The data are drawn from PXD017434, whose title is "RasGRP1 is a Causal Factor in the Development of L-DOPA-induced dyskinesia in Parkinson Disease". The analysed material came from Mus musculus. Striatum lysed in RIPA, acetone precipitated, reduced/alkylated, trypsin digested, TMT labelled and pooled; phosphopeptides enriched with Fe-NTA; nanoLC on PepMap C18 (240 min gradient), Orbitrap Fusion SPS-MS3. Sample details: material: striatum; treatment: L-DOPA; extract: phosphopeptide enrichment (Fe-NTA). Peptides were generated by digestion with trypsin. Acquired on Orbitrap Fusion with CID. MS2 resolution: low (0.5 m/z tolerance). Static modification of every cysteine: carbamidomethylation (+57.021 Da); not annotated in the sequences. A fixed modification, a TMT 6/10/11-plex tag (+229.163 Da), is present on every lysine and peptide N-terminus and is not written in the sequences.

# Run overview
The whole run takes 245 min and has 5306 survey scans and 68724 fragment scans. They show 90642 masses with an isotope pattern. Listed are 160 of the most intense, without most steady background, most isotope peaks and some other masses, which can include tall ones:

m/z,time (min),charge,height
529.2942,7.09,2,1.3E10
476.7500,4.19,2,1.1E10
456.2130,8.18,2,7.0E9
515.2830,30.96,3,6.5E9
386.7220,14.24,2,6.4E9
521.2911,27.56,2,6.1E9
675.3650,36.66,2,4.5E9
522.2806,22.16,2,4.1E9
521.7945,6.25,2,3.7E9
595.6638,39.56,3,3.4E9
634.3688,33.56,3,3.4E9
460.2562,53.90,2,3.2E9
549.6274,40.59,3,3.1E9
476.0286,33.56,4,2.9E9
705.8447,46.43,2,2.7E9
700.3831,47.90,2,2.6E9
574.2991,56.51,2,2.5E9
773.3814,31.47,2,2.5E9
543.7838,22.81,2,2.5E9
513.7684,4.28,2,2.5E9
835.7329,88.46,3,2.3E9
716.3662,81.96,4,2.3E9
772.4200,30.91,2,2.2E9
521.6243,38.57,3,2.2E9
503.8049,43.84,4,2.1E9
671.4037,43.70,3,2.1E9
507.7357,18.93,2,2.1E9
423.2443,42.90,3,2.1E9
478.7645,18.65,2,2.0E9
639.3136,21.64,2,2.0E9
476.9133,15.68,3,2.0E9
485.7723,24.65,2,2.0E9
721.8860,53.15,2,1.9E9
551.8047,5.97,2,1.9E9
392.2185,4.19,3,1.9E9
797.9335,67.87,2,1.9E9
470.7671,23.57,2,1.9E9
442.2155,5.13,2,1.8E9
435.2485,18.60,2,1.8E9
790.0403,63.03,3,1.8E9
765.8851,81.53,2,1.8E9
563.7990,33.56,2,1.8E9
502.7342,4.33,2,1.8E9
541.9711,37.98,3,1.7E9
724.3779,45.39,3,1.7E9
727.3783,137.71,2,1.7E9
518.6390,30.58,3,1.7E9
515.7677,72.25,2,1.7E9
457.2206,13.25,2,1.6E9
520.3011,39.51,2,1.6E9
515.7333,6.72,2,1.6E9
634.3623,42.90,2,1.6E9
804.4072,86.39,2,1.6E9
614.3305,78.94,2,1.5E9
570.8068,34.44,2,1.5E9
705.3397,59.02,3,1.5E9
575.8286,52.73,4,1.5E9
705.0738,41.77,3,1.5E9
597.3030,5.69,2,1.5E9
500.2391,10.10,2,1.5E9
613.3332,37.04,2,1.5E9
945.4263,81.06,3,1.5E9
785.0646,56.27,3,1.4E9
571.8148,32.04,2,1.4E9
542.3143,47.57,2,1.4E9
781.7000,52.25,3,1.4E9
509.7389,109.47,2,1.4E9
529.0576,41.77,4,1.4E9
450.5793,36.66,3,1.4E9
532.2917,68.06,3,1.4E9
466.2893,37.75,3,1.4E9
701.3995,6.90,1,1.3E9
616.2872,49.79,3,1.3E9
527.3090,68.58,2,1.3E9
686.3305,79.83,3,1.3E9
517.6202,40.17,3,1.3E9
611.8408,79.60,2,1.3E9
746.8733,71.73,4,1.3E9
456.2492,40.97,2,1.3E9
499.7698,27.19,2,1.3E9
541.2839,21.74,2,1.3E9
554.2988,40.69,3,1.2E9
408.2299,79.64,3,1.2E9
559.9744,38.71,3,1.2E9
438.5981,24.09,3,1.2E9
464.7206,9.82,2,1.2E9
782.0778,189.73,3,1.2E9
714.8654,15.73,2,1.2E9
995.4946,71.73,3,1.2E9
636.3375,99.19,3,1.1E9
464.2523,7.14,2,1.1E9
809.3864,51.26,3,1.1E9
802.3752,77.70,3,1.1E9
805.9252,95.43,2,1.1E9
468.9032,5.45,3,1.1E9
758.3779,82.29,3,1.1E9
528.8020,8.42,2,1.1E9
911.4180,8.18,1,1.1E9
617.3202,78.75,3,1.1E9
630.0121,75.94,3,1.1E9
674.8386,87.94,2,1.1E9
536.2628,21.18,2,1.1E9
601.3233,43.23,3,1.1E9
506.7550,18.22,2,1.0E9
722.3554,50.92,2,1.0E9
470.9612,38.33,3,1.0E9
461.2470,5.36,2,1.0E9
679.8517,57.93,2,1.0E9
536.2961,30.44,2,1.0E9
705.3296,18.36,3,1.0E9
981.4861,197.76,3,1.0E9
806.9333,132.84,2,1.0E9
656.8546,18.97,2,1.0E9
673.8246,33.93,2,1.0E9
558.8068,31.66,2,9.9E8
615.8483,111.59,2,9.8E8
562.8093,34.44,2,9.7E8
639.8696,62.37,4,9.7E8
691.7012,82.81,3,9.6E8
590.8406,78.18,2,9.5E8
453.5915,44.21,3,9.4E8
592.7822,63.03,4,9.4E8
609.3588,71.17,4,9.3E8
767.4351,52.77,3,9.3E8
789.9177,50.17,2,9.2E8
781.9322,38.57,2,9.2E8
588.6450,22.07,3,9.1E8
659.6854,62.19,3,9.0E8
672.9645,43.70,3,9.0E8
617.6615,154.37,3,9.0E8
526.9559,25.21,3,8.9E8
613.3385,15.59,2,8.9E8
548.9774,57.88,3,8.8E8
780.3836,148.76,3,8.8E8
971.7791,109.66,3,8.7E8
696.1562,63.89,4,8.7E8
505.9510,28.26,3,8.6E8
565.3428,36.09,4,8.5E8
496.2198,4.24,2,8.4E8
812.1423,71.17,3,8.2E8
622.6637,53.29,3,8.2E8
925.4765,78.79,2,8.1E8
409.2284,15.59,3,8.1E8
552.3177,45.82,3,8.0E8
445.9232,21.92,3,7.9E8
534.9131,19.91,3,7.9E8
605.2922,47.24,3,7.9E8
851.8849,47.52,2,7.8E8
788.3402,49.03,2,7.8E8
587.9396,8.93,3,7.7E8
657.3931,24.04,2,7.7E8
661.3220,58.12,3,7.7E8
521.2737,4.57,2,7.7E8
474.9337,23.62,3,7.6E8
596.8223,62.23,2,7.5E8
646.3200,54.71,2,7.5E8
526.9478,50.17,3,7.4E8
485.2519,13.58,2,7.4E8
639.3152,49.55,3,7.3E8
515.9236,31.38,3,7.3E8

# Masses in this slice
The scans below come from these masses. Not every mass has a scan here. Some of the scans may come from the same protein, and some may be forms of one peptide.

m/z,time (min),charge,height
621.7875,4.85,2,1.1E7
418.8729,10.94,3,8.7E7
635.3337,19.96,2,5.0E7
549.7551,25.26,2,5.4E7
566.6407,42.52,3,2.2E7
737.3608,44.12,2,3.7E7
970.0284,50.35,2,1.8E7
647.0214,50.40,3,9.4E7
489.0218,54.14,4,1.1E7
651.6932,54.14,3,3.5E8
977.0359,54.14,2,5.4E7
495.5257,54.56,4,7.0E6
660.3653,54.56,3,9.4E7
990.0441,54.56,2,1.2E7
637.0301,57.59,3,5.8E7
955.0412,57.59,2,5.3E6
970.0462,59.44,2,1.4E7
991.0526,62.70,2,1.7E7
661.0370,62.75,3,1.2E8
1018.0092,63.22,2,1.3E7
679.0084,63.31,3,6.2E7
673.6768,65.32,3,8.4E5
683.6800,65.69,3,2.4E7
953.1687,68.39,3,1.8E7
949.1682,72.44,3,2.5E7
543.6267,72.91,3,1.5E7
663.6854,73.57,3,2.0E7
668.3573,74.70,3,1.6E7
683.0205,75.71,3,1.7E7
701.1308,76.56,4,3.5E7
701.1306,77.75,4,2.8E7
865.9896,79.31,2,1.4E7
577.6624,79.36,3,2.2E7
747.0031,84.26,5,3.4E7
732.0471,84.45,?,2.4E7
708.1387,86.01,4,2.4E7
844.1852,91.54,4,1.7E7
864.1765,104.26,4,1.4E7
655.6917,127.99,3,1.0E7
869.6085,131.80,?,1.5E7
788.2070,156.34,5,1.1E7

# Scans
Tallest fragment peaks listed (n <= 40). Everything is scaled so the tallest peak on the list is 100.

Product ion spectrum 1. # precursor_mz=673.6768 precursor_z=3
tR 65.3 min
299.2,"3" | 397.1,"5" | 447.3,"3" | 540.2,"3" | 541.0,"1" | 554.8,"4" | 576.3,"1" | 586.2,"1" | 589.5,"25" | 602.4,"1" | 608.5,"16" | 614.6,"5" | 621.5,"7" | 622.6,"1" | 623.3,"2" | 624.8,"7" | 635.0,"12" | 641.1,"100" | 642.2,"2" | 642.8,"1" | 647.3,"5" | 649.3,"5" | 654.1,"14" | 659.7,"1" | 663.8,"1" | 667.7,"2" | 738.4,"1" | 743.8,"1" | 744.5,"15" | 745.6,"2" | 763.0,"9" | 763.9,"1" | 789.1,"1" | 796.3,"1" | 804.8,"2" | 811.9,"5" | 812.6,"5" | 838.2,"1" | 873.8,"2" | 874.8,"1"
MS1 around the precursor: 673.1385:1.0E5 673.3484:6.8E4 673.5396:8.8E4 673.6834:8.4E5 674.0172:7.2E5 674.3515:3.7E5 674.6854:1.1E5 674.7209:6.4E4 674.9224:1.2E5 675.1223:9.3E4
Top hit: S[Phospho]PGEAKS[Phospho]PAEAK [near certain]
Source protein: Neurofilament heavy polypeptide (Nefh, P19246)
Annotated peaks: b1 397.1 | b6^2+ 554.8 | b7-H3PO4^2+ 589.5 | y8-H3PO4^2+ 621.5 | y7^2+ 635.0 | p-H3PO4^3+ 641.1 | y4 647.3 | p-H2O^3+ 667.7 | y5 744.5 | y5 13C 745.6 | y11-H3PO4^2+ 763.0 | y11^2+ 811.9

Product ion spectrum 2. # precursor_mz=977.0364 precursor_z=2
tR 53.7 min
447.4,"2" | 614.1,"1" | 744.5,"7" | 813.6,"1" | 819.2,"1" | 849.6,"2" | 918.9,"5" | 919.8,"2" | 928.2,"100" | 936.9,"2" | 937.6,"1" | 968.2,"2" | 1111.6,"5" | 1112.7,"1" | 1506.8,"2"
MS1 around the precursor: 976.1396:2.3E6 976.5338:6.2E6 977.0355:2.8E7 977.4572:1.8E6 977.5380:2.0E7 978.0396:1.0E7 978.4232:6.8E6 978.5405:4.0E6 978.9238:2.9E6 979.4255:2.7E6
Top hit: SPAEAKS[Phospho]PAEAK [very likely]
Source protein: Neurofilament heavy polypeptide (Nefh, P19246)
Annotated peaks: y2 447.4 | y5 744.5 | y6-H3PO4 813.6 | p-H3PO4^2+ 928.2 | b7-H3PO4 1111.6 | b7-H3PO4 13C 1112.7 | b10 1506.8

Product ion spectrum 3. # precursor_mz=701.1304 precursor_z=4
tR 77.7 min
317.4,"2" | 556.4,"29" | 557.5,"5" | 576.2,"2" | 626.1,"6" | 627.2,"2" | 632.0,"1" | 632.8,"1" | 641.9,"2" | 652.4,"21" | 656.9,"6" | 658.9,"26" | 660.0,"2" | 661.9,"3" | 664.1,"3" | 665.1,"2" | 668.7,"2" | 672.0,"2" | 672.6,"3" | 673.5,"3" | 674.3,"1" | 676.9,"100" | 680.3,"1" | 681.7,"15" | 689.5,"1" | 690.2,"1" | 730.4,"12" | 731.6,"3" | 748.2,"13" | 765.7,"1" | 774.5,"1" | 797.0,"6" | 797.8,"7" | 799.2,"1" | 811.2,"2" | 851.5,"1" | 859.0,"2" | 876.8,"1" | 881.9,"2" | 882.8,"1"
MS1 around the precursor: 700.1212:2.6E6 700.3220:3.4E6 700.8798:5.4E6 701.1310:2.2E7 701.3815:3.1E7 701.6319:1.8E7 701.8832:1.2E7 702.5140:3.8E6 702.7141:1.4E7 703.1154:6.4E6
Top hit: SPAEAKS[Phospho]PAAVKS[Phospho]PGEAK [likely]; else S[Phospho]PAEAKSPAAVKS[Phospho]PGEAK [long shot]
Localization is not certain.
Source protein: Neurofilament heavy polypeptide (Nefh, P19246)
Annotated peaks (first sequence): b7-H3PO4^2+ 556.4 | b13-H3PO4^3+ 658.9 | y9-H3PO4^2+ 664.1 | p-H3PO4^4+ 676.9 | y5 730.4 | y5 13C 731.6 | y11-H3PO4^2+ or y10^2+ 748.2

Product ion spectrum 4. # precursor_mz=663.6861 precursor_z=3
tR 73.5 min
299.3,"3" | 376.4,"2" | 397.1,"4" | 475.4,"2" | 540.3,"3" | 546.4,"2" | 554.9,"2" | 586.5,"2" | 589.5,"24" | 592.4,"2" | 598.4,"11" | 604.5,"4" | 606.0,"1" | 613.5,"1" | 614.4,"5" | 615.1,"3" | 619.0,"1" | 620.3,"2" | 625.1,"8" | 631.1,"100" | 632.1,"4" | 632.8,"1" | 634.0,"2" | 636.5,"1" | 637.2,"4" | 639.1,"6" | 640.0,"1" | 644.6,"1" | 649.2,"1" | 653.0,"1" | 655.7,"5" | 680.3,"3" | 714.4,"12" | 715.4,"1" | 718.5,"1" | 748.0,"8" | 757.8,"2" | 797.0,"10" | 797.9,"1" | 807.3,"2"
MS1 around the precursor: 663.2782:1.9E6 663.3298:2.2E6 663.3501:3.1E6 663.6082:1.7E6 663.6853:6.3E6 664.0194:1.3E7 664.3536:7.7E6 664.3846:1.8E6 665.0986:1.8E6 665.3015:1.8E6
Top hit: S[Phospho]PGEAKS[Phospho]PAAVK [near certain]
Source protein: Neurofilament heavy polypeptide (Nefh, P19246)
Annotated peaks: b1 397.1 | y3 546.4 | b6^2+ 554.9 | b7-H3PO4^2+ 589.5 | p-H3PO4^3+ 631.1 | b4 680.3 | y5 714.4 | y5 13C 715.4 | y11-H3PO4^2+ 748.0 | y11^2+ 797.0

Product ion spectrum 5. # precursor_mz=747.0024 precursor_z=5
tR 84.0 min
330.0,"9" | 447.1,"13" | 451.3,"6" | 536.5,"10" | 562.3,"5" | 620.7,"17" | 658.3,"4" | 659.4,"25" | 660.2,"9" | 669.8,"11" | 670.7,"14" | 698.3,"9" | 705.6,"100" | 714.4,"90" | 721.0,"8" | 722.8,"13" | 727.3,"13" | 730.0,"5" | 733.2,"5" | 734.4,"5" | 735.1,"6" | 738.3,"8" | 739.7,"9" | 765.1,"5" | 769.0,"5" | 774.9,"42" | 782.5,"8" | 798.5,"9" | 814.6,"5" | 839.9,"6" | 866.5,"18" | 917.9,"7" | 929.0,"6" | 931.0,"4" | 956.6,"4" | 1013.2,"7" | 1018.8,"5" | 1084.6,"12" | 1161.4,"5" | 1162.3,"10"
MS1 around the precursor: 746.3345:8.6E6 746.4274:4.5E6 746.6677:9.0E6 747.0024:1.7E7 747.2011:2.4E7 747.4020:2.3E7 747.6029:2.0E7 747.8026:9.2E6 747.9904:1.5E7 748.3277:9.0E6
Top hit: KAEAAAAPAVAPGPAQPGHVSPTPATTS[Phospho]PGEK [toss-up]; else KAEAAAAPAVAPGPAQPGHVS[Phospho]PTPATTSPGEK [long shot]; else KAEAAAAPAVAPGPAQPGHVSPT[Phospho]PATTSPGEK [long shot]; else KAEAAAAPAVAPGPAQPGHVSPTPATT[Phospho]SPGEK [long shot]
Localization is not certain.
Source protein: Numb-like protein (Numbl, O08919)
Annotated peaks (first sequence): b2^2+ or y4^2+ 330.0 | b7^2+ 536.5 | y3 562.3 | b9^2+ 620.7 | b2 658.3 | y4 659.4 | y4 13C 660.2 | b10^2+ 669.8 | y11^2+ 698.3 | b11^2+ 705.6 | y21^3+ 774.9 | b13^2+ 782.5 | y22^3+ 798.5 | b15^2+ 866.5 | y19^2+ 1084.6

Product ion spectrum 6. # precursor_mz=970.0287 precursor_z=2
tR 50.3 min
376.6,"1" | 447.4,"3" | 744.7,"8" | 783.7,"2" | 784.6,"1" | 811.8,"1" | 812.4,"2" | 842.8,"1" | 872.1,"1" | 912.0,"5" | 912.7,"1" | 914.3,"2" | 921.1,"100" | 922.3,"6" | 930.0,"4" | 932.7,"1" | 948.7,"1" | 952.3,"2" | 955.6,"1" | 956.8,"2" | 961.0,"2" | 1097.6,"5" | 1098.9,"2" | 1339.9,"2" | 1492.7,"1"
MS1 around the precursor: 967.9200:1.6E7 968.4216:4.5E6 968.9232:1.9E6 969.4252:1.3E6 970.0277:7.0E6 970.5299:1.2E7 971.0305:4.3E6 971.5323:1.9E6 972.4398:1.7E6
Top hit: SPGEAKS[Phospho]PAEAK [very likely]; else S[Phospho]PGEAKSPAEAK [long shot]
Localization is not certain.
Source protein: Neurofilament heavy polypeptide (Nefh, P19246)
Annotated peaks (first sequence): y2 447.4 | y5 744.7 | p-H3PO4^2+ 921.1 | p-H2O^2+ 961.0 | b7-H3PO4 1097.6

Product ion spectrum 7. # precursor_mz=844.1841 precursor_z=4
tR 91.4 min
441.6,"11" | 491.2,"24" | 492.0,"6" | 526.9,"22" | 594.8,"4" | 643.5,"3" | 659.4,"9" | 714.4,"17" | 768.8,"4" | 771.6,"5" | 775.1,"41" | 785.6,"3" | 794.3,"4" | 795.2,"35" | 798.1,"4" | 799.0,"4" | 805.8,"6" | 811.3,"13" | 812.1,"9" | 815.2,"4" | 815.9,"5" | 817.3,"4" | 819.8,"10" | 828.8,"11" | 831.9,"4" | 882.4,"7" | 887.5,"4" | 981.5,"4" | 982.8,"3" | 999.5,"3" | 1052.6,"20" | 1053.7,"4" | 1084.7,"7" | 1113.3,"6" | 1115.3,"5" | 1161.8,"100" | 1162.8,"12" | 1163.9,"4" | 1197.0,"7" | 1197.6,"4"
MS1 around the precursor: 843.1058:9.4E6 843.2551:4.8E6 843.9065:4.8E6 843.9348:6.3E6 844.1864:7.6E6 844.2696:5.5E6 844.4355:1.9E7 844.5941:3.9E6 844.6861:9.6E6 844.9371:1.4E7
Top hit: AEAAAAPAVAPGPAQPGHVSPTPATTS[Phospho]PGEK [toss-up]; else AEAAAAPAVAPGPAQPGHVS[Phospho]PTPATTSPGEK [long shot]; else AEAAAAPAVAPGPAQPGHVSPT[Phospho]PATTSPGEK [long shot]; else AEAAAAPAVAPGPAQPGHVSPTPATT[Phospho]SPGEK [long shot]
Localization is not certain.
Source protein: Numb-like protein (Numbl, O08919)
Annotated peaks (first sequence): b9^2+ 491.2 | b10^2+ 526.9 | b5 643.5 | y4 659.4 | b6 714.4 | y21^3+ 775.1 | p-H3PO4^4+ 819.8 | b17^2+ 828.8 | b8 882.4 | b10 1052.6 | b10 13C 1053.7 | y19^2+ 1084.7 | y21^2+ 1161.8

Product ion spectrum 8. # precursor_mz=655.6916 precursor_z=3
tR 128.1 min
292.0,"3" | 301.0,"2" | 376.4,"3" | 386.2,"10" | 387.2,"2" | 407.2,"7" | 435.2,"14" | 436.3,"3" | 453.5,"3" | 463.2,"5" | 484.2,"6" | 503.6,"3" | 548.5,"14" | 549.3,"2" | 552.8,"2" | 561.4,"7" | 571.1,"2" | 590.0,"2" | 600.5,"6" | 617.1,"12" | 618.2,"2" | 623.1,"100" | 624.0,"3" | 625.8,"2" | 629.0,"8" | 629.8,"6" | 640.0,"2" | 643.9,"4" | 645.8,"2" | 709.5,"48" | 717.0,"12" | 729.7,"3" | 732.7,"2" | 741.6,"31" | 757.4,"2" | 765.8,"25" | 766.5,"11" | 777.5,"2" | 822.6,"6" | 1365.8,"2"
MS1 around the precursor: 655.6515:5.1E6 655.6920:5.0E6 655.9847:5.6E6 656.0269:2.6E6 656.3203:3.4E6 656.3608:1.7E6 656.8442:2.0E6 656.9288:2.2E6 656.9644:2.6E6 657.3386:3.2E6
Top hit: SS[Phospho]PPVQFSLLHSK [likely]; else S[Phospho]SPPVQFSLLHSK [long shot]
Localization is not certain.
Source protein: AP-2 complex subunit alpha-1 (Ap2a1, P17426)
Annotated peaks (first sequence): y3^2+ 301.0 | y1 376.4 | b2-H3PO4 386.2 | b2-H3PO4 13C 387.2 | b6^2+ 453.5 | y2 463.2 | b2 484.2 | b8-H2O^2+ 561.4 | y3 600.5 | p-H3PO4^3+ 623.1 | y11^2+ 741.6 | b5 777.5 | b10 1365.8

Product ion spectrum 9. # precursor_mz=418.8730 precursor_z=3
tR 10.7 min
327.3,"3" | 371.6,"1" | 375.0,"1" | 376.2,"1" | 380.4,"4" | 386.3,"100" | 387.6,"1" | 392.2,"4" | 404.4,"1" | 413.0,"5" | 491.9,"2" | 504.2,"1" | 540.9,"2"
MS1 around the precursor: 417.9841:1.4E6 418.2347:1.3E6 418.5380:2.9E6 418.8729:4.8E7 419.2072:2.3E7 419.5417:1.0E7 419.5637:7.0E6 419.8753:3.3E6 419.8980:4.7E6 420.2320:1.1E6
Top hit: RT[Phospho]PSEAER [likely]; else RTPS[Phospho]EAER [long shot]
Localization is not certain.
Source protein: Numb-like protein (Numbl, O08919)
Annotated peaks (first sequence): b4-H3PO4^2+ 327.3 | b5-H3PO4^2+ 392.2 | p-H2O^3+ 413.0 | b7-H3PO4^2+ 491.9

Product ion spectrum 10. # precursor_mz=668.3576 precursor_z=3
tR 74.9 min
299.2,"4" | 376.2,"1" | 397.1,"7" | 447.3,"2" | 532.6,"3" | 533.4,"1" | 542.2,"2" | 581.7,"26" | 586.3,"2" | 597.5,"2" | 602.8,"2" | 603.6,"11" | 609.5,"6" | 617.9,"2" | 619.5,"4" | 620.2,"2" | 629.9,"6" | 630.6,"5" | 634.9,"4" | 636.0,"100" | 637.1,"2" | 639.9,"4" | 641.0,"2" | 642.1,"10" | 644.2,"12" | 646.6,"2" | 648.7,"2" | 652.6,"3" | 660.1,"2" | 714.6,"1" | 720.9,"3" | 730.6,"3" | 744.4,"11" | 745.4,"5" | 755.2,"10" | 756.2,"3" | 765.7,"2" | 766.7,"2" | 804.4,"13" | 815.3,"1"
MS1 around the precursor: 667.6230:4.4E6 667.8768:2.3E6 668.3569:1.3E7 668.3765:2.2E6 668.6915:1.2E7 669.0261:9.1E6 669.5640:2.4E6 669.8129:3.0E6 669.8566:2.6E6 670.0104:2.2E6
Top hit: S[Phospho]PAAVKS[Phospho]PAEAK [near certain]
Source protein: Neurofilament heavy polypeptide (Nefh, P19246)
Annotated peaks: b1 397.1 | b7-H3PO4^2+ 581.7 | b8-H3PO4^2+ 629.9 | y7^2+ 634.9 | p-H3PO4^3+ 636.0 | y5 744.4 | y5 13C 745.4 | y11-H3PO4^2+ or y10^2+ 755.2 | y11^2+ 804.4

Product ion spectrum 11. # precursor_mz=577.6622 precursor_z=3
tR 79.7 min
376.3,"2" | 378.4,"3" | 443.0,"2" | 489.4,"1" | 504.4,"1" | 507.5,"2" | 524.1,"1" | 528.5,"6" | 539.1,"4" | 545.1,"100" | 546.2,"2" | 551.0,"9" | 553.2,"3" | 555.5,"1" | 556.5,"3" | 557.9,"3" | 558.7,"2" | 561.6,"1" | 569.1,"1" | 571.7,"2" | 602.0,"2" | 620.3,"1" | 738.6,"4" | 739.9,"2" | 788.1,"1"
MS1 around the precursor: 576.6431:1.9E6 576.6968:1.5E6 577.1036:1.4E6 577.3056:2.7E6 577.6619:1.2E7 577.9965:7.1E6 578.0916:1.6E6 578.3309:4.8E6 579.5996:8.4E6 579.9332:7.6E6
Top hit: VKS[Phospho]EEMIK [near certain]
Source protein: Neurofilament heavy polypeptide (Nefh, P19246)
Annotated peaks: b3-H3PO4^2+ 378.4 | b4-H3PO4^2+ 443.0 | p-H3PO4^3+ 545.1 | b5^2+ 556.5

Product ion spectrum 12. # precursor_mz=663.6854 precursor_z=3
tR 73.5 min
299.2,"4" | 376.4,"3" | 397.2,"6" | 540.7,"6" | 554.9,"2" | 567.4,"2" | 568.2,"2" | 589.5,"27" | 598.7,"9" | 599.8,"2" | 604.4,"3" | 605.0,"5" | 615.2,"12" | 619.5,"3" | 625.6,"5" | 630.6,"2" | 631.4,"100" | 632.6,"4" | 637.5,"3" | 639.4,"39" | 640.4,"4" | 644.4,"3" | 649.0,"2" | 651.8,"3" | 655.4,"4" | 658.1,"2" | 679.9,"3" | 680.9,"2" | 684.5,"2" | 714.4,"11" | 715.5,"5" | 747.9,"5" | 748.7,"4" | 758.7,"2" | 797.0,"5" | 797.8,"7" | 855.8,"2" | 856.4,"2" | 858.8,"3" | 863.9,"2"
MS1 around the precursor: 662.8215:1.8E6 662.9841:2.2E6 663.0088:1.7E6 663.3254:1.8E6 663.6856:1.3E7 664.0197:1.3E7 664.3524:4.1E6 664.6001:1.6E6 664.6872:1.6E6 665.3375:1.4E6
The same precursor as scan 4 and at about the same time. Recurring here: that scan's b1, b6^2+, y5 and y11^2+.
Top hit: S[Phospho]PGEAKS[Phospho]PAAVK [near certain]
Source protein: Neurofilament heavy polypeptide (Nefh, P19246)
Annotated peaks: b1 397.2 | b6^2+ 554.9 | b7-H3PO4^2+ 589.5 | p-H3PO4^3+ 631.4 | y8^2+ 655.4 | y5 714.4 | y5 13C 715.5 | y11-H3PO4^2+ 747.9 | y11^2+ 797.0

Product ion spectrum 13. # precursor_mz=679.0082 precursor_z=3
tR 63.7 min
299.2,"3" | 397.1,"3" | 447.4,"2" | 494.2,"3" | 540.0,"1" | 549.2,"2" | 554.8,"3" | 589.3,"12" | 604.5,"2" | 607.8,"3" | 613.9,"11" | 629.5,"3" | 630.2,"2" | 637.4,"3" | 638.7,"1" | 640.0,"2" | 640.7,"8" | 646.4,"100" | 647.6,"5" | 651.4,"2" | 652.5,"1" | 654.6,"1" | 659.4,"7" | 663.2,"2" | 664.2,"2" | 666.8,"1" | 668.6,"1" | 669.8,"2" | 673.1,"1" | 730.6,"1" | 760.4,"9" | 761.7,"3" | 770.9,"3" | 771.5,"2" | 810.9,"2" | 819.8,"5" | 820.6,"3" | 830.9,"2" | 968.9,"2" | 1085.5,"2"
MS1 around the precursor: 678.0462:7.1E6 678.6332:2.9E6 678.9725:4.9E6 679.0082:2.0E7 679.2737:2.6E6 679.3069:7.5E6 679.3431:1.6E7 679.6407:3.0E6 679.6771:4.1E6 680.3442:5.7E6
Top hit: S[Phospho]PGEAKS[Phospho]PSEAK [near certain]
Source protein: Neurofilament heavy polypeptide (Nefh, P19246)
Annotated peaks: b1 397.1 | b2 494.2 | b6^2+ 554.8 | b7-H3PO4^2+ 589.3 | p-H3PO4^3+ 646.4 | y5 760.4 | y11-H3PO4^2+ 770.9 | y11^2+ 819.8

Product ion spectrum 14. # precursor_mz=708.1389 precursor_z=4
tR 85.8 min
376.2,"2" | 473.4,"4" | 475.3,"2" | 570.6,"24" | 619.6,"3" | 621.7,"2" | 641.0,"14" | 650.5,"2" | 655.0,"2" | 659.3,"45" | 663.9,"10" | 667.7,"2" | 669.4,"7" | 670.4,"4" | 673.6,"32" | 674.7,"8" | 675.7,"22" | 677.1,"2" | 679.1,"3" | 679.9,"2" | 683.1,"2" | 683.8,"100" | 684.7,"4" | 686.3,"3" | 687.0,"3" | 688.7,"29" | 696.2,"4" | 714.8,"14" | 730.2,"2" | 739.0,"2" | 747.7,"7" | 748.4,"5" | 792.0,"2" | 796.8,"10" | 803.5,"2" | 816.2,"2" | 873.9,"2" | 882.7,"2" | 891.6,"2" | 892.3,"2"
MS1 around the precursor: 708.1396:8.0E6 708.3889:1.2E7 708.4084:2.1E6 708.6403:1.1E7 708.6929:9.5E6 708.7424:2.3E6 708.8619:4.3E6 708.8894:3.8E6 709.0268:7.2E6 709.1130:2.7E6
Top hit: SPAEVKS[Phospho]PGEAKS[Phospho]PAAVK [long shot]; else S[Phospho]PAEVKSPGEAKS[Phospho]PAAVK [long shot]
Localization is not certain.
Source protein: Neurofilament heavy polypeptide (Nefh, P19246), if the peptide is right
Annotated peaks (first sequence): y1 376.2 | y2 475.3 | b7-H3PO4^2+ 570.6 | b13-H3PO4^3+ 673.6 | p-H3PO4^4+ 683.8 | b11^2+ or y11^2+ 796.8

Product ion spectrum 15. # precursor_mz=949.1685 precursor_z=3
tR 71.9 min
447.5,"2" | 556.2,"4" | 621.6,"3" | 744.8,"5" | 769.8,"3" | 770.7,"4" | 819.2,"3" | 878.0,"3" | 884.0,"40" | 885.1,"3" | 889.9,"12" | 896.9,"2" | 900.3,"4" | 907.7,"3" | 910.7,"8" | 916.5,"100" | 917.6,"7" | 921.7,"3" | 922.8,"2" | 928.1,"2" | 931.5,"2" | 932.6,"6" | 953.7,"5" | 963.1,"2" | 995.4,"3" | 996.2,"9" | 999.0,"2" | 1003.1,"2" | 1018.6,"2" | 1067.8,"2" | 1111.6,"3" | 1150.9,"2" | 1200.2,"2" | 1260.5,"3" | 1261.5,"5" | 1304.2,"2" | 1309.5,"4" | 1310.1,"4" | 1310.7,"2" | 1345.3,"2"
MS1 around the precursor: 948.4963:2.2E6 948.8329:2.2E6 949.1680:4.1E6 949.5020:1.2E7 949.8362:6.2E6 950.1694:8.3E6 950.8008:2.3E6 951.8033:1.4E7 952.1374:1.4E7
Top hit: SPAEAKS[Phospho]PAEAKS[Phospho]PAEAK [toss-up]; else S[Phospho]PAEAKSPAEAKS[Phospho]PAEAK [long shot]
Localization is not certain.
Source protein: Neurofilament heavy polypeptide (Nefh, P19246)
Annotated peaks (first sequence): y2 447.5 | b7-H3PO4^2+ 556.2 | y8-H3PO4^2+ 621.6 | y11^2+ 819.2 | p-H3PO4^3+ 916.5 | b7-H3PO4 1111.6 | b16-H3PO4^2+ 1150.9

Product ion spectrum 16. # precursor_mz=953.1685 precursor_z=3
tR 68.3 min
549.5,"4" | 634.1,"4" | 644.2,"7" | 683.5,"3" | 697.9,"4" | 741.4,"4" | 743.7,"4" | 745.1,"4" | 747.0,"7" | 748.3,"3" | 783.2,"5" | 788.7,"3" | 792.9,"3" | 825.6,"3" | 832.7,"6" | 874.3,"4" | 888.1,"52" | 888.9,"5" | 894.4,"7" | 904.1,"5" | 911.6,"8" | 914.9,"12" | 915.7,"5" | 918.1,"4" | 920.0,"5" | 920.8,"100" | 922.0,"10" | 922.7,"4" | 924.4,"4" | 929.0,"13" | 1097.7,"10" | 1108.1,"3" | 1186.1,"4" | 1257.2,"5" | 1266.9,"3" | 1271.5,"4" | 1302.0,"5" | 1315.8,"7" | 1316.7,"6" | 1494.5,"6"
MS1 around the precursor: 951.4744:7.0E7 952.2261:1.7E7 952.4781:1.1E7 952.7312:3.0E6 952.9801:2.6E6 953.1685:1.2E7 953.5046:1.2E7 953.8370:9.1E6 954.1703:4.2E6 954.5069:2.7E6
Top hit: S[Phospho]PGEAKSPAEPKS[Phospho]PAEAK [toss-up]; else SPGEAKS[Phospho]PAEPKS[Phospho]PAEAK [toss-up]
Localization is not certain.
Source protein: Neurofilament heavy polypeptide (Nefh, P19246)
Annotated peaks (first sequence): y8^2+ 683.5 | b10-H3PO4^2+ 697.9 | y6-NH3 894.4 | y6 911.6 | p-H3PO4^3+ 920.8 | b7-H3PO4 or b14-NH3^2+ 1097.7

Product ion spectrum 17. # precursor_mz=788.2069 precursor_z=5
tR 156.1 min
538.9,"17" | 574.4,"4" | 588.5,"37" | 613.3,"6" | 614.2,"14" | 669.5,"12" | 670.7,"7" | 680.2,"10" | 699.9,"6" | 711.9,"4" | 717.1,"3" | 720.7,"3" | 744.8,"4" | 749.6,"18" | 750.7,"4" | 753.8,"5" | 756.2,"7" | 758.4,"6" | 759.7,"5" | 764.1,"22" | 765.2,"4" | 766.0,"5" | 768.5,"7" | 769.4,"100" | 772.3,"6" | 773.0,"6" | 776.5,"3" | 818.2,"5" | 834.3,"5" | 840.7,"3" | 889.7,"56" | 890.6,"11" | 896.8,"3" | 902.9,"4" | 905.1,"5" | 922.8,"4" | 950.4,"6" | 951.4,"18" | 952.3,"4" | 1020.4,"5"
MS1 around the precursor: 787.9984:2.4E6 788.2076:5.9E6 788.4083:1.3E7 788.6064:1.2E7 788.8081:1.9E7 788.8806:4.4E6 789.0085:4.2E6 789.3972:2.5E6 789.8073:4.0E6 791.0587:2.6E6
Top hit: unknown

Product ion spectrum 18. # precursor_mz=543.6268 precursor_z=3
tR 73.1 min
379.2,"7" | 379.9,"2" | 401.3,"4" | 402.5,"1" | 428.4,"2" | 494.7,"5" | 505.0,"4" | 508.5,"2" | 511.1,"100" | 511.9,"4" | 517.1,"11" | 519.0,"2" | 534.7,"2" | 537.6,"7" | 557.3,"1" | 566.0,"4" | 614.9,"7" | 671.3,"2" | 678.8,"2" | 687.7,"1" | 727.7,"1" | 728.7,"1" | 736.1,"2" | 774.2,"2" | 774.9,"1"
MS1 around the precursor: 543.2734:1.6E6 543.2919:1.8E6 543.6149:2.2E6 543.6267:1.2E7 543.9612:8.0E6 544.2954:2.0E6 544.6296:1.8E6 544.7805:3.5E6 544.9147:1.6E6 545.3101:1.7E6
Top hit: SKT[Phospho]EEDILR [toss-up]; else S[Phospho]KTEEDILR [long shot]
Localization is not certain.
Source protein: AP1AR (Ap1ar, E9PYF7), if the peptide is right
Annotated peaks (first sequence): y3 401.3 | y3 13C 402.5 | p-H3PO4^3+ 511.1 | b6-H3PO4^2+ 566.0 | b6^2+ 614.9 | b7^2+ 671.3

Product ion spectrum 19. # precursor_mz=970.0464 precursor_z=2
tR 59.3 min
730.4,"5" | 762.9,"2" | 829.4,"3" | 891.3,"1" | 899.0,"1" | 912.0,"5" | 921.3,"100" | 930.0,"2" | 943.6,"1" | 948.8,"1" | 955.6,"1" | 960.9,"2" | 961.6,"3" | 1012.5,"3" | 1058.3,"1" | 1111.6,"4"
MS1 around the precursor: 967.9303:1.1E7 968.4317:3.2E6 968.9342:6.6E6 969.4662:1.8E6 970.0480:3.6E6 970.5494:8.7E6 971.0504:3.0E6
Top hit: SPATVKS[Phospho]PGEAK [toss-up]; else S[Phospho]PATVKSPGEAK [long shot]
Localization is not certain.
Source protein: Neurofilament heavy polypeptide (Nefh, P19246), if the peptide is right
Annotated peaks (first sequence): y5 730.4 | p-H3PO4^2+ 921.3 | b7-H3PO4 1111.6

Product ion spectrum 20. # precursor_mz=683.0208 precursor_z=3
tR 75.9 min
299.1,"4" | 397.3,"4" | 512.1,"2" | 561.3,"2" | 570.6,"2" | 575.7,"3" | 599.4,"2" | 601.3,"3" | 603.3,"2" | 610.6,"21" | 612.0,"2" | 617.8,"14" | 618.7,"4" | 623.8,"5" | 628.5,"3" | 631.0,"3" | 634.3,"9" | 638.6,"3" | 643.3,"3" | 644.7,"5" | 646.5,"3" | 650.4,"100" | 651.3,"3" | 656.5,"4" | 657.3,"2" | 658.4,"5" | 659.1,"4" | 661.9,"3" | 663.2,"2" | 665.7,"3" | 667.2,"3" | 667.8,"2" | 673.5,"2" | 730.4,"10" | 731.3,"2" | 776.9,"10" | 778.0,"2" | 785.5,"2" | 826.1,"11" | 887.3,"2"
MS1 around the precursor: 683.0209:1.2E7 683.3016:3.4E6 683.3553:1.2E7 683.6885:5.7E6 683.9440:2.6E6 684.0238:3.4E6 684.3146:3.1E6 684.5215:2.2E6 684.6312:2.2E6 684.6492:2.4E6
Top hit: S[Phospho]PAEVKS[Phospho]PGEAK [very likely]
Source protein: Neurofilament heavy polypeptide (Nefh, P19246)
Annotated peaks: b6^2+ 575.7 | b7-H3PO4^2+ 610.6 | p-H3PO4^3+ 650.4 | b8-H3PO4^2+ 659.1 | y5 730.4 | y5 13C 731.3 | y11-H3PO4^2+ 776.9 | y11^2+ 826.1

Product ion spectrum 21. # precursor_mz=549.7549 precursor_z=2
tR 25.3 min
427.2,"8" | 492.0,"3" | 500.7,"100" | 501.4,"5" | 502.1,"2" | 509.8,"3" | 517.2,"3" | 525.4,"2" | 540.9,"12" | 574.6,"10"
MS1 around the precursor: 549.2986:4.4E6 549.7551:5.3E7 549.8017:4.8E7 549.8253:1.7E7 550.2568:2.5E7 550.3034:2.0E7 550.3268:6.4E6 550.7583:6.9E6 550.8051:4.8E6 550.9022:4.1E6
Top hit: no reliable match

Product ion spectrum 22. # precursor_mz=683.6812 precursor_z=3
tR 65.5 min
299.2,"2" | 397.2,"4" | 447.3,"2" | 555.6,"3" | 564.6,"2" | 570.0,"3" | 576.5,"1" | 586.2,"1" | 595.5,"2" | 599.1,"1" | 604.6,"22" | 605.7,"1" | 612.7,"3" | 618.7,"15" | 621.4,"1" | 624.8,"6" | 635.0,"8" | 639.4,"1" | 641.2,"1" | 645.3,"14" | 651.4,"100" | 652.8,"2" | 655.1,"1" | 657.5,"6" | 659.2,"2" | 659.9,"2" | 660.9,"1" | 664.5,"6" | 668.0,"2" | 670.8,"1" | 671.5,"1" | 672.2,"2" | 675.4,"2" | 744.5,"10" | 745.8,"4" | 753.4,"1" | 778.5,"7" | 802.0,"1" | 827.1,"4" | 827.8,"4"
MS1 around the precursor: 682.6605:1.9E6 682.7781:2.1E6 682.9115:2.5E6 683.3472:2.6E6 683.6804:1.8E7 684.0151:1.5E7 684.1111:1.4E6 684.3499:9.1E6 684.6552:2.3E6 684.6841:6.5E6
Top hit: S[Phospho]PSEAKS[Phospho]PAEAK [very likely]
Source protein: Neurofilament heavy polypeptide (Nefh, P19246)
Annotated peaks: b1 397.2 | b6^2+ 570.0 | b7-H3PO4^2+ 604.6 | y7^2+ 635.0 | p-H3PO4^3+ 651.4 | b8-H3PO4^2+ 652.8 | y5 744.5 | y11^2+ 827.1

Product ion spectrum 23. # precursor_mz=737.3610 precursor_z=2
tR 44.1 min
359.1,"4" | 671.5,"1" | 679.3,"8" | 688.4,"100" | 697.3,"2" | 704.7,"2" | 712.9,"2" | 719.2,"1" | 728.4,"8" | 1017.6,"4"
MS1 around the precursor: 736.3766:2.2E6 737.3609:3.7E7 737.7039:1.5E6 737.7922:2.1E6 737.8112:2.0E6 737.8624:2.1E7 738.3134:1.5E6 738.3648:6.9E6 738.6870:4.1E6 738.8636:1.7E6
Top hit: TSVSSVSAS[Phospho]PSR [long shot]; else TSVS[Phospho]SVSASPSR [long shot]; else TSVSS[Phospho]VSASPSR [long shot]; else TS[Phospho]VSSVSASPSR [long shot]
Localization is not certain.
Source protein: Neurofilament heavy polypeptide (Nefh, P19246), if the peptide is right
Annotated peaks (first sequence): y3 359.1 | p-H3PO4^2+ 688.4 | p-H2O^2+ 728.4 | b9-H3PO4 1017.6

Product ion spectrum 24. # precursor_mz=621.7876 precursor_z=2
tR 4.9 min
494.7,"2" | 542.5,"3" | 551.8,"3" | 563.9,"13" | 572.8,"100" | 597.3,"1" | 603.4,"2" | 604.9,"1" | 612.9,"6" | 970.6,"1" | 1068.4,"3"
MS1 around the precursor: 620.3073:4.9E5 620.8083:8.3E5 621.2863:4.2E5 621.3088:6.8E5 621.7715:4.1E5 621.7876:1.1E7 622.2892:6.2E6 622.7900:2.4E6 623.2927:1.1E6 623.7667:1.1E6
Top hit: RSS[Phospho]PESDR [likely]; else RS[Phospho]SPESDR [long shot]
Localization is not certain.
Source protein: Zinc finger CCCH domain-containing protein 13 (Zc3h13, E9Q784)
Annotated peaks (first sequence): b3-H3PO4 542.5 | p-H3PO4^2+ 572.8 | y5 603.4 | p-H2O^2+ 612.9 | b7-H3PO4 970.6 | b7 1068.4

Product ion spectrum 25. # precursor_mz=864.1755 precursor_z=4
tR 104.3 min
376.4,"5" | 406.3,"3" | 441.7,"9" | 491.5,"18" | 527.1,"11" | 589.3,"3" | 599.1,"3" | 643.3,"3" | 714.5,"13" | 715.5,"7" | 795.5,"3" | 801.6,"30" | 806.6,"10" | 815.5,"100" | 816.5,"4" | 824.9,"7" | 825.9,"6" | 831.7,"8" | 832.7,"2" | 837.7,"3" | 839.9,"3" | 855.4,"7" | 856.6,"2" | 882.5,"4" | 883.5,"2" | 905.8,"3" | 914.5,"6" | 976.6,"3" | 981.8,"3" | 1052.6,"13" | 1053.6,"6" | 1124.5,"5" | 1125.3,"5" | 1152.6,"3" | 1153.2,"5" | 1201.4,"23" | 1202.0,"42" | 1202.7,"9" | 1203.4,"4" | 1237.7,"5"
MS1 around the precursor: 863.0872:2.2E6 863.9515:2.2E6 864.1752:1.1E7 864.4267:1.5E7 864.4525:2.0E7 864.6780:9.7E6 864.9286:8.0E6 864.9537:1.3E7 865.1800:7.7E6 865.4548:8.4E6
Top hit: AEAAAAPAVAPGPAQPGHVS[Phospho]PTPATTS[Phospho]PGEK [toss-up]; else AEAAAAPAVAPGPAQPGHVSPT[Phospho]PATTS[Phospho]PGEK [long shot]
Localization is not certain.
Source protein: Numb-like protein (Numbl, O08919), if the peptide is right
Annotated peaks (first sequence): y1 376.4 | b8^2+ 441.7 | b9^2+ 491.5 | b10^2+ 527.1 | b5 643.3 | b6 714.5 | b6 13C 715.5 | y21^3+ 801.6 | b8 882.5 | b8 13C 883.5 | y16^2+ 976.6 | b10 1052.6 | b10 13C 1053.6 | y19^2+ 1124.5 | y21-H3PO4^2+ 1152.6 | y21^2+ 1202.0

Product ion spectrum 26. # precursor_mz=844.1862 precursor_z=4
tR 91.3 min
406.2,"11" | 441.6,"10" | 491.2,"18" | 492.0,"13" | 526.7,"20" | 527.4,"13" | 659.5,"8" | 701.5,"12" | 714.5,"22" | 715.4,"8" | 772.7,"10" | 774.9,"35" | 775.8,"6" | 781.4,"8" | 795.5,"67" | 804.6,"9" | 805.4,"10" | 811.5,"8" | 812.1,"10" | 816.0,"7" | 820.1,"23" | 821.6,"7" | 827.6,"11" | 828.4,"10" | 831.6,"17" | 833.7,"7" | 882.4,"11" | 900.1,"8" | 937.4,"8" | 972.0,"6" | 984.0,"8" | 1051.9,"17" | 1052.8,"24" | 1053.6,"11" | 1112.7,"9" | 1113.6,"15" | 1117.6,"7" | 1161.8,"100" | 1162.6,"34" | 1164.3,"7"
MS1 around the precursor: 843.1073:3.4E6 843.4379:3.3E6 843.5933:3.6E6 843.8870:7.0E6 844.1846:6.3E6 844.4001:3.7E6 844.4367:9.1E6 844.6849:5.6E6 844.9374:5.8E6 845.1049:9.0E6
Top hit: AEAAAAPAVAPGPAQPGHVSPTPATTS[Phospho]PGEK [toss-up]; else AEAAAAPAVAPGPAQPGHVS[Phospho]PTPATTSPGEK [long shot]; else AEAAAAPAVAPGPAQPGHVSPT[Phospho]PATTSPGEK [long shot]
Localization is not certain.
Source protein: Numb-like protein (Numbl, O08919), if the peptide is right
Annotated peaks (first sequence): y4 659.5 | b6 714.5 | b6 13C 715.4 | y21^3+ 774.9 | b7 811.5 | y23^3+ 831.6 | b8 882.4 | b10 1052.8 | b10 13C 1053.6 | y21^2+ 1161.8

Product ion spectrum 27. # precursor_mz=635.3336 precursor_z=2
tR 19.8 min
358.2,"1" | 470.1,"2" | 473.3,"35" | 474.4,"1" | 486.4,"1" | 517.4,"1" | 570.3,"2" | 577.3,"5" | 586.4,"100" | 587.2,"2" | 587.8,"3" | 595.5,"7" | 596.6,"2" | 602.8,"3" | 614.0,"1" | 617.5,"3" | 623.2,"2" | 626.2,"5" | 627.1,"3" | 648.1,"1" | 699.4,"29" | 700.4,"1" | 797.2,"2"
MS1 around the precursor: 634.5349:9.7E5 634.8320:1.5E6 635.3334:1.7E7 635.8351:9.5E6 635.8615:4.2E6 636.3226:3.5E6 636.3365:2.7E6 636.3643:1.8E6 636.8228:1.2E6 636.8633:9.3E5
Top hit: QQS[Phospho]GSPK [likely]; else QQSGS[Phospho]PK [long shot]
Localization is not certain.
Source protein: CDKN2A-interacting protein (Cdkn2aip, Q8BI72)
Annotated peaks (first sequence): y2 473.3 | y2 13C 474.4 | p-H3PO4^2+ 586.4 | y4 617.5 | p-H2O^2+ 626.2 | b5-H3PO4 699.4 | b5-H3PO4 13C 700.4

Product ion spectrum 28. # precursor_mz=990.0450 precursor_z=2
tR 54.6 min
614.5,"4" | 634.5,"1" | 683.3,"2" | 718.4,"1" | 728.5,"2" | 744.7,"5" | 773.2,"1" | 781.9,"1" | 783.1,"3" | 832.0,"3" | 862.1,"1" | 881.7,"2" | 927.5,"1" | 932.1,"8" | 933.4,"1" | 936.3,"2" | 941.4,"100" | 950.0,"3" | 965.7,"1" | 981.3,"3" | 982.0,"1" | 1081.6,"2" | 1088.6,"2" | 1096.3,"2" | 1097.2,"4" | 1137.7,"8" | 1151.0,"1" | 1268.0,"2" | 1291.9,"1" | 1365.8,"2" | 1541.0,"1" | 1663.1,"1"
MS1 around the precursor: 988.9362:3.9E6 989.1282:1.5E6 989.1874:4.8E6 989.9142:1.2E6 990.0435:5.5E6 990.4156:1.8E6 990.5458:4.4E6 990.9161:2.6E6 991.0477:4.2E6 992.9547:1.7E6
Top hit: SPAEPKS[Phospho]PAEAK [near certain]
Source protein: Neurofilament heavy polypeptide (Nefh, P19246)
Annotated peaks: b4 614.5 | y5 744.7 | y11-H3PO4^2+ 783.1 | y11^2+ 832.0 | p-H3PO4^2+ 941.4 | p-H2O^2+ 981.3 | b7-H3PO4 1137.7 | y8-H3PO4 1268.0 | y8 1365.8

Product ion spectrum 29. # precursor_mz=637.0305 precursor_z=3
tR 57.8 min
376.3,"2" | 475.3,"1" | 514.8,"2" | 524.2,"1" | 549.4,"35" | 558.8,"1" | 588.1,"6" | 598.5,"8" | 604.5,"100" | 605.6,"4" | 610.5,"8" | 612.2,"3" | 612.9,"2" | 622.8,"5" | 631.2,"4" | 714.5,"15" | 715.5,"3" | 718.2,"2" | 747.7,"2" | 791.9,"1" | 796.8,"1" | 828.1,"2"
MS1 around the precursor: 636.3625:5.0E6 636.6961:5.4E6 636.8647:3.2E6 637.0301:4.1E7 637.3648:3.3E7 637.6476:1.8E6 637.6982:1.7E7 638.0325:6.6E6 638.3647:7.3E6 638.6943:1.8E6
Top hit: SPGEAKS[Phospho]PAAVK [very likely]
Source protein: Neurofilament heavy polypeptide (Nefh, P19246)
Annotated peaks: b7-H3PO4^2+ 549.4 | p-H3PO4^3+ 604.5 | p-H2O^3+ 631.2 | y5 714.5 | y5 13C 715.5

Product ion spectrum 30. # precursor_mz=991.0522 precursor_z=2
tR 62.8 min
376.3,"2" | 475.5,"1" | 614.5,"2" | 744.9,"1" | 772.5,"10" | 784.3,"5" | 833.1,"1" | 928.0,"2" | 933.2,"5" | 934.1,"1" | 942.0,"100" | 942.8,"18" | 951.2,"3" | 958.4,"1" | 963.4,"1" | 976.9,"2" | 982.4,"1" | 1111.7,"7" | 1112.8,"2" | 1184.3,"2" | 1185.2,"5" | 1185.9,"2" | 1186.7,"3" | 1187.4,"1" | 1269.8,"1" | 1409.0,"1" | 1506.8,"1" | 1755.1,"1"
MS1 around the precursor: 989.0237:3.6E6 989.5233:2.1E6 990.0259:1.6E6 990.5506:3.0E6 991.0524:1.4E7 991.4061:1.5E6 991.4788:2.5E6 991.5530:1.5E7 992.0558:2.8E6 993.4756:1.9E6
Top hit: SPAEAKS[Phospho]PAEVK [near certain]
Source protein: Neurofilament heavy polypeptide (Nefh, P19246)
Annotated peaks: y1 376.3 | b4 614.5 | y5 772.5 | p-H3PO4^2+ 942.0 | b7-H3PO4 1111.7 | b7-H3PO4 13C 1112.8 | y8-H3PO4 1269.8 | b10 1506.8

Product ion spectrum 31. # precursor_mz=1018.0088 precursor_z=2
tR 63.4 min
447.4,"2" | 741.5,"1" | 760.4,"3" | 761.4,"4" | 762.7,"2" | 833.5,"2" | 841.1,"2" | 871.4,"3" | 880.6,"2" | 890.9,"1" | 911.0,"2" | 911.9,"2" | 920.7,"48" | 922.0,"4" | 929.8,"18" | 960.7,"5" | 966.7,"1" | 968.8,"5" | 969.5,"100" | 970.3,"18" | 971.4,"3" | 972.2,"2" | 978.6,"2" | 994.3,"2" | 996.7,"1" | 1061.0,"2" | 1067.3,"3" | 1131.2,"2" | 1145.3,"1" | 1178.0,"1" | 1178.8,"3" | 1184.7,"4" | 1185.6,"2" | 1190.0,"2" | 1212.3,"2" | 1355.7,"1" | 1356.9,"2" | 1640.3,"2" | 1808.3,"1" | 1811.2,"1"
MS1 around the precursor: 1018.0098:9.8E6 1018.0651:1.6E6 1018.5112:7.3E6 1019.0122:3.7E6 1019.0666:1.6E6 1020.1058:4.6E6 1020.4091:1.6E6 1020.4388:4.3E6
Top hit: S[Phospho]PGEAKS[Phospho]PSEAK [very likely]
Source protein: Neurofilament heavy polypeptide (Nefh, P19246)
Annotated peaks: y5 760.4 | y10-H2O^2+ 762.7 | p-H3PO4^2+ 969.5

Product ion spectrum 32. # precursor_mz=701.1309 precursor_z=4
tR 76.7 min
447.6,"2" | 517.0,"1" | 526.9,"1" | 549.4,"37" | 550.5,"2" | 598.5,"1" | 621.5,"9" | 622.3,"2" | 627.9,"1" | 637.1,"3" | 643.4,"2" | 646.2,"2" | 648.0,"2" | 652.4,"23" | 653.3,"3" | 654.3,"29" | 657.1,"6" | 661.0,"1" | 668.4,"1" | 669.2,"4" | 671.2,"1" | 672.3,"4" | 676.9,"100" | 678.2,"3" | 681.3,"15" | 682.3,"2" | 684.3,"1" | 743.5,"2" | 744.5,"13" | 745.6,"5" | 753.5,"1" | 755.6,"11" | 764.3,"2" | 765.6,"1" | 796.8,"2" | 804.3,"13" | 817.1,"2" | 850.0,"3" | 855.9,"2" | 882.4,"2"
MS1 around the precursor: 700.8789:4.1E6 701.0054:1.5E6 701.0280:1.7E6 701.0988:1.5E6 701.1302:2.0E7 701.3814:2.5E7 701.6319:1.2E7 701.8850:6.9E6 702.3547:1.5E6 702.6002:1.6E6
Top hit: S[Phospho]PAEAKSPAAVKS[Phospho]PGEAK [long shot]; else SPAEAKS[Phospho]PAAVKS[Phospho]PGEAK [long shot]; else S[Phospho]PAEAKS[Phospho]PAAVKSPGEAK [long shot]
Localization is not certain.
Source protein: Neurofilament heavy polypeptide (Nefh, P19246), if the peptide is right
Annotated peaks (first sequence): b8^2+ 654.3 | p-H3PO4^4+ 676.9

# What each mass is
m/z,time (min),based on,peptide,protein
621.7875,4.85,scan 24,RSS[Phospho]PESDR (site uncertain),Zc3h13
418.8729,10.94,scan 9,RT[Phospho]PSEAER (site uncertain),Numbl
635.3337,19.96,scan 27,QQS[Phospho]GSPK (site uncertain),Cdkn2aip
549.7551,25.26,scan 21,no label,-
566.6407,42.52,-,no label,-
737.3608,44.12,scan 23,TSVSSVSAS[Phospho]PSR (only a guess),"Nefh, if the peptide is right"
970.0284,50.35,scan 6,SPGEAKS[Phospho]PAEAK (site uncertain),Nefh
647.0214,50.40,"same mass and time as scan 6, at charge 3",SPGEAKS[Phospho]PAEAK (site uncertain),Nefh
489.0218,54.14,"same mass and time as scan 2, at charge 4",SPAEAKS[Phospho]PAEAK,Nefh
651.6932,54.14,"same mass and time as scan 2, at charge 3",SPAEAKS[Phospho]PAEAK,Nefh
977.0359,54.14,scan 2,SPAEAKS[Phospho]PAEAK,Nefh
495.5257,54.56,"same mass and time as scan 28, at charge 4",SPAEPKS[Phospho]PAEAK,Nefh
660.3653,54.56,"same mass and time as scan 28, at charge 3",SPAEPKS[Phospho]PAEAK,Nefh
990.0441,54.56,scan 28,SPAEPKS[Phospho]PAEAK,Nefh
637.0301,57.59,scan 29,SPGEAKS[Phospho]PAAVK,Nefh
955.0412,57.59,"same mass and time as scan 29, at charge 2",SPGEAKS[Phospho]PAAVK,Nefh
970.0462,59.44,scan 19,SPATVKS[Phospho]PGEAK (only a guess),"Nefh, if the peptide is right"
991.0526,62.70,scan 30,SPAEAKS[Phospho]PAEVK,Nefh
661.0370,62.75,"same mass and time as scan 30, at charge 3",SPAEAKS[Phospho]PAEVK,Nefh
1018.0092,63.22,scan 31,S[Phospho]PGEAKS[Phospho]PSEAK,Nefh
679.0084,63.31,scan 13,S[Phospho]PGEAKS[Phospho]PSEAK,Nefh
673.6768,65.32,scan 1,S[Phospho]PGEAKS[Phospho]PAEAK,Nefh
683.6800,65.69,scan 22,S[Phospho]PSEAKS[Phospho]PAEAK,Nefh
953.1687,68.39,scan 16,S[Phospho]PGEAKSPAEPKS[Phospho]PAEAK (site uncertain),Nefh
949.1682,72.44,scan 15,SPAEAKS[Phospho]PAEAKS[Phospho]PAEAK (site uncertain),Nefh
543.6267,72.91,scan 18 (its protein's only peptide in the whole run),SKT[Phospho]EEDILR (only a guess),"Ap1ar, if the peptide is right (rests on one peptide)"
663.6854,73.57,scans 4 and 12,S[Phospho]PGEAKS[Phospho]PAAVK,Nefh
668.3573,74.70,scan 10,S[Phospho]PAAVKS[Phospho]PAEAK,Nefh
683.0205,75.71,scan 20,S[Phospho]PAEVKS[Phospho]PGEAK,Nefh
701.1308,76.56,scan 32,S[Phospho]PAEAKSPAAVKS[Phospho]PGEAK (only a guess),"Nefh, if the peptide is right"
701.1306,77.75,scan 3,SPAEAKS[Phospho]PAAVKS[Phospho]PGEAK (site uncertain),Nefh
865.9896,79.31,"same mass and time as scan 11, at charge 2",VKS[Phospho]EEMIK,Nefh
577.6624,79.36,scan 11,VKS[Phospho]EEMIK,Nefh
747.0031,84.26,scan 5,KAEAAAAPAVAPGPAQPGHVSPTPATTS[Phospho]PGEK (site uncertain),Numbl
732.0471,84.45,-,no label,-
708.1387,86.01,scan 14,SPAEVKS[Phospho]PGEAKS[Phospho]PAAVK (only a guess),"Nefh, if the peptide is right"
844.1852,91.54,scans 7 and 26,AEAAAAPAVAPGPAQPGHVSPTPATTS[Phospho]PGEK (site uncertain),Numbl
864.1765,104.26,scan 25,AEAAAAPAVAPGPAQPGHVS[Phospho]PTPATTS[Phospho]PGEK (uncertain),"Numbl, if the peptide is right"
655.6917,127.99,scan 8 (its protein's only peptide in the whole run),SS[Phospho]PPVQFSLLHSK (site uncertain),Ap2a1 (rests on one peptide)
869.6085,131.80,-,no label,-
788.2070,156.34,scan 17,no label,-

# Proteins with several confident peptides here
- Scans 1, 2, 3, 4, 6, 10, 11, 12, 13, 15, 16, 20, 22, 28, 29, 30 and 31: 13 peptides of Neurofilament heavy polypeptide (Nefh, P19246). These scans cover residues 436-443, 529-540, 565-576, 589-618, 667-696 and 715-744 of its 1090 residues. Scans 14, 19, 23 and 32 may belong here too.
- Scans 5, 7 and 9: 3 peptides of Numb-like protein (Numbl, O08919). These scans cover residues 243-274 and 408-415 of its 604 residues. Scans 25 and 26 may belong here too.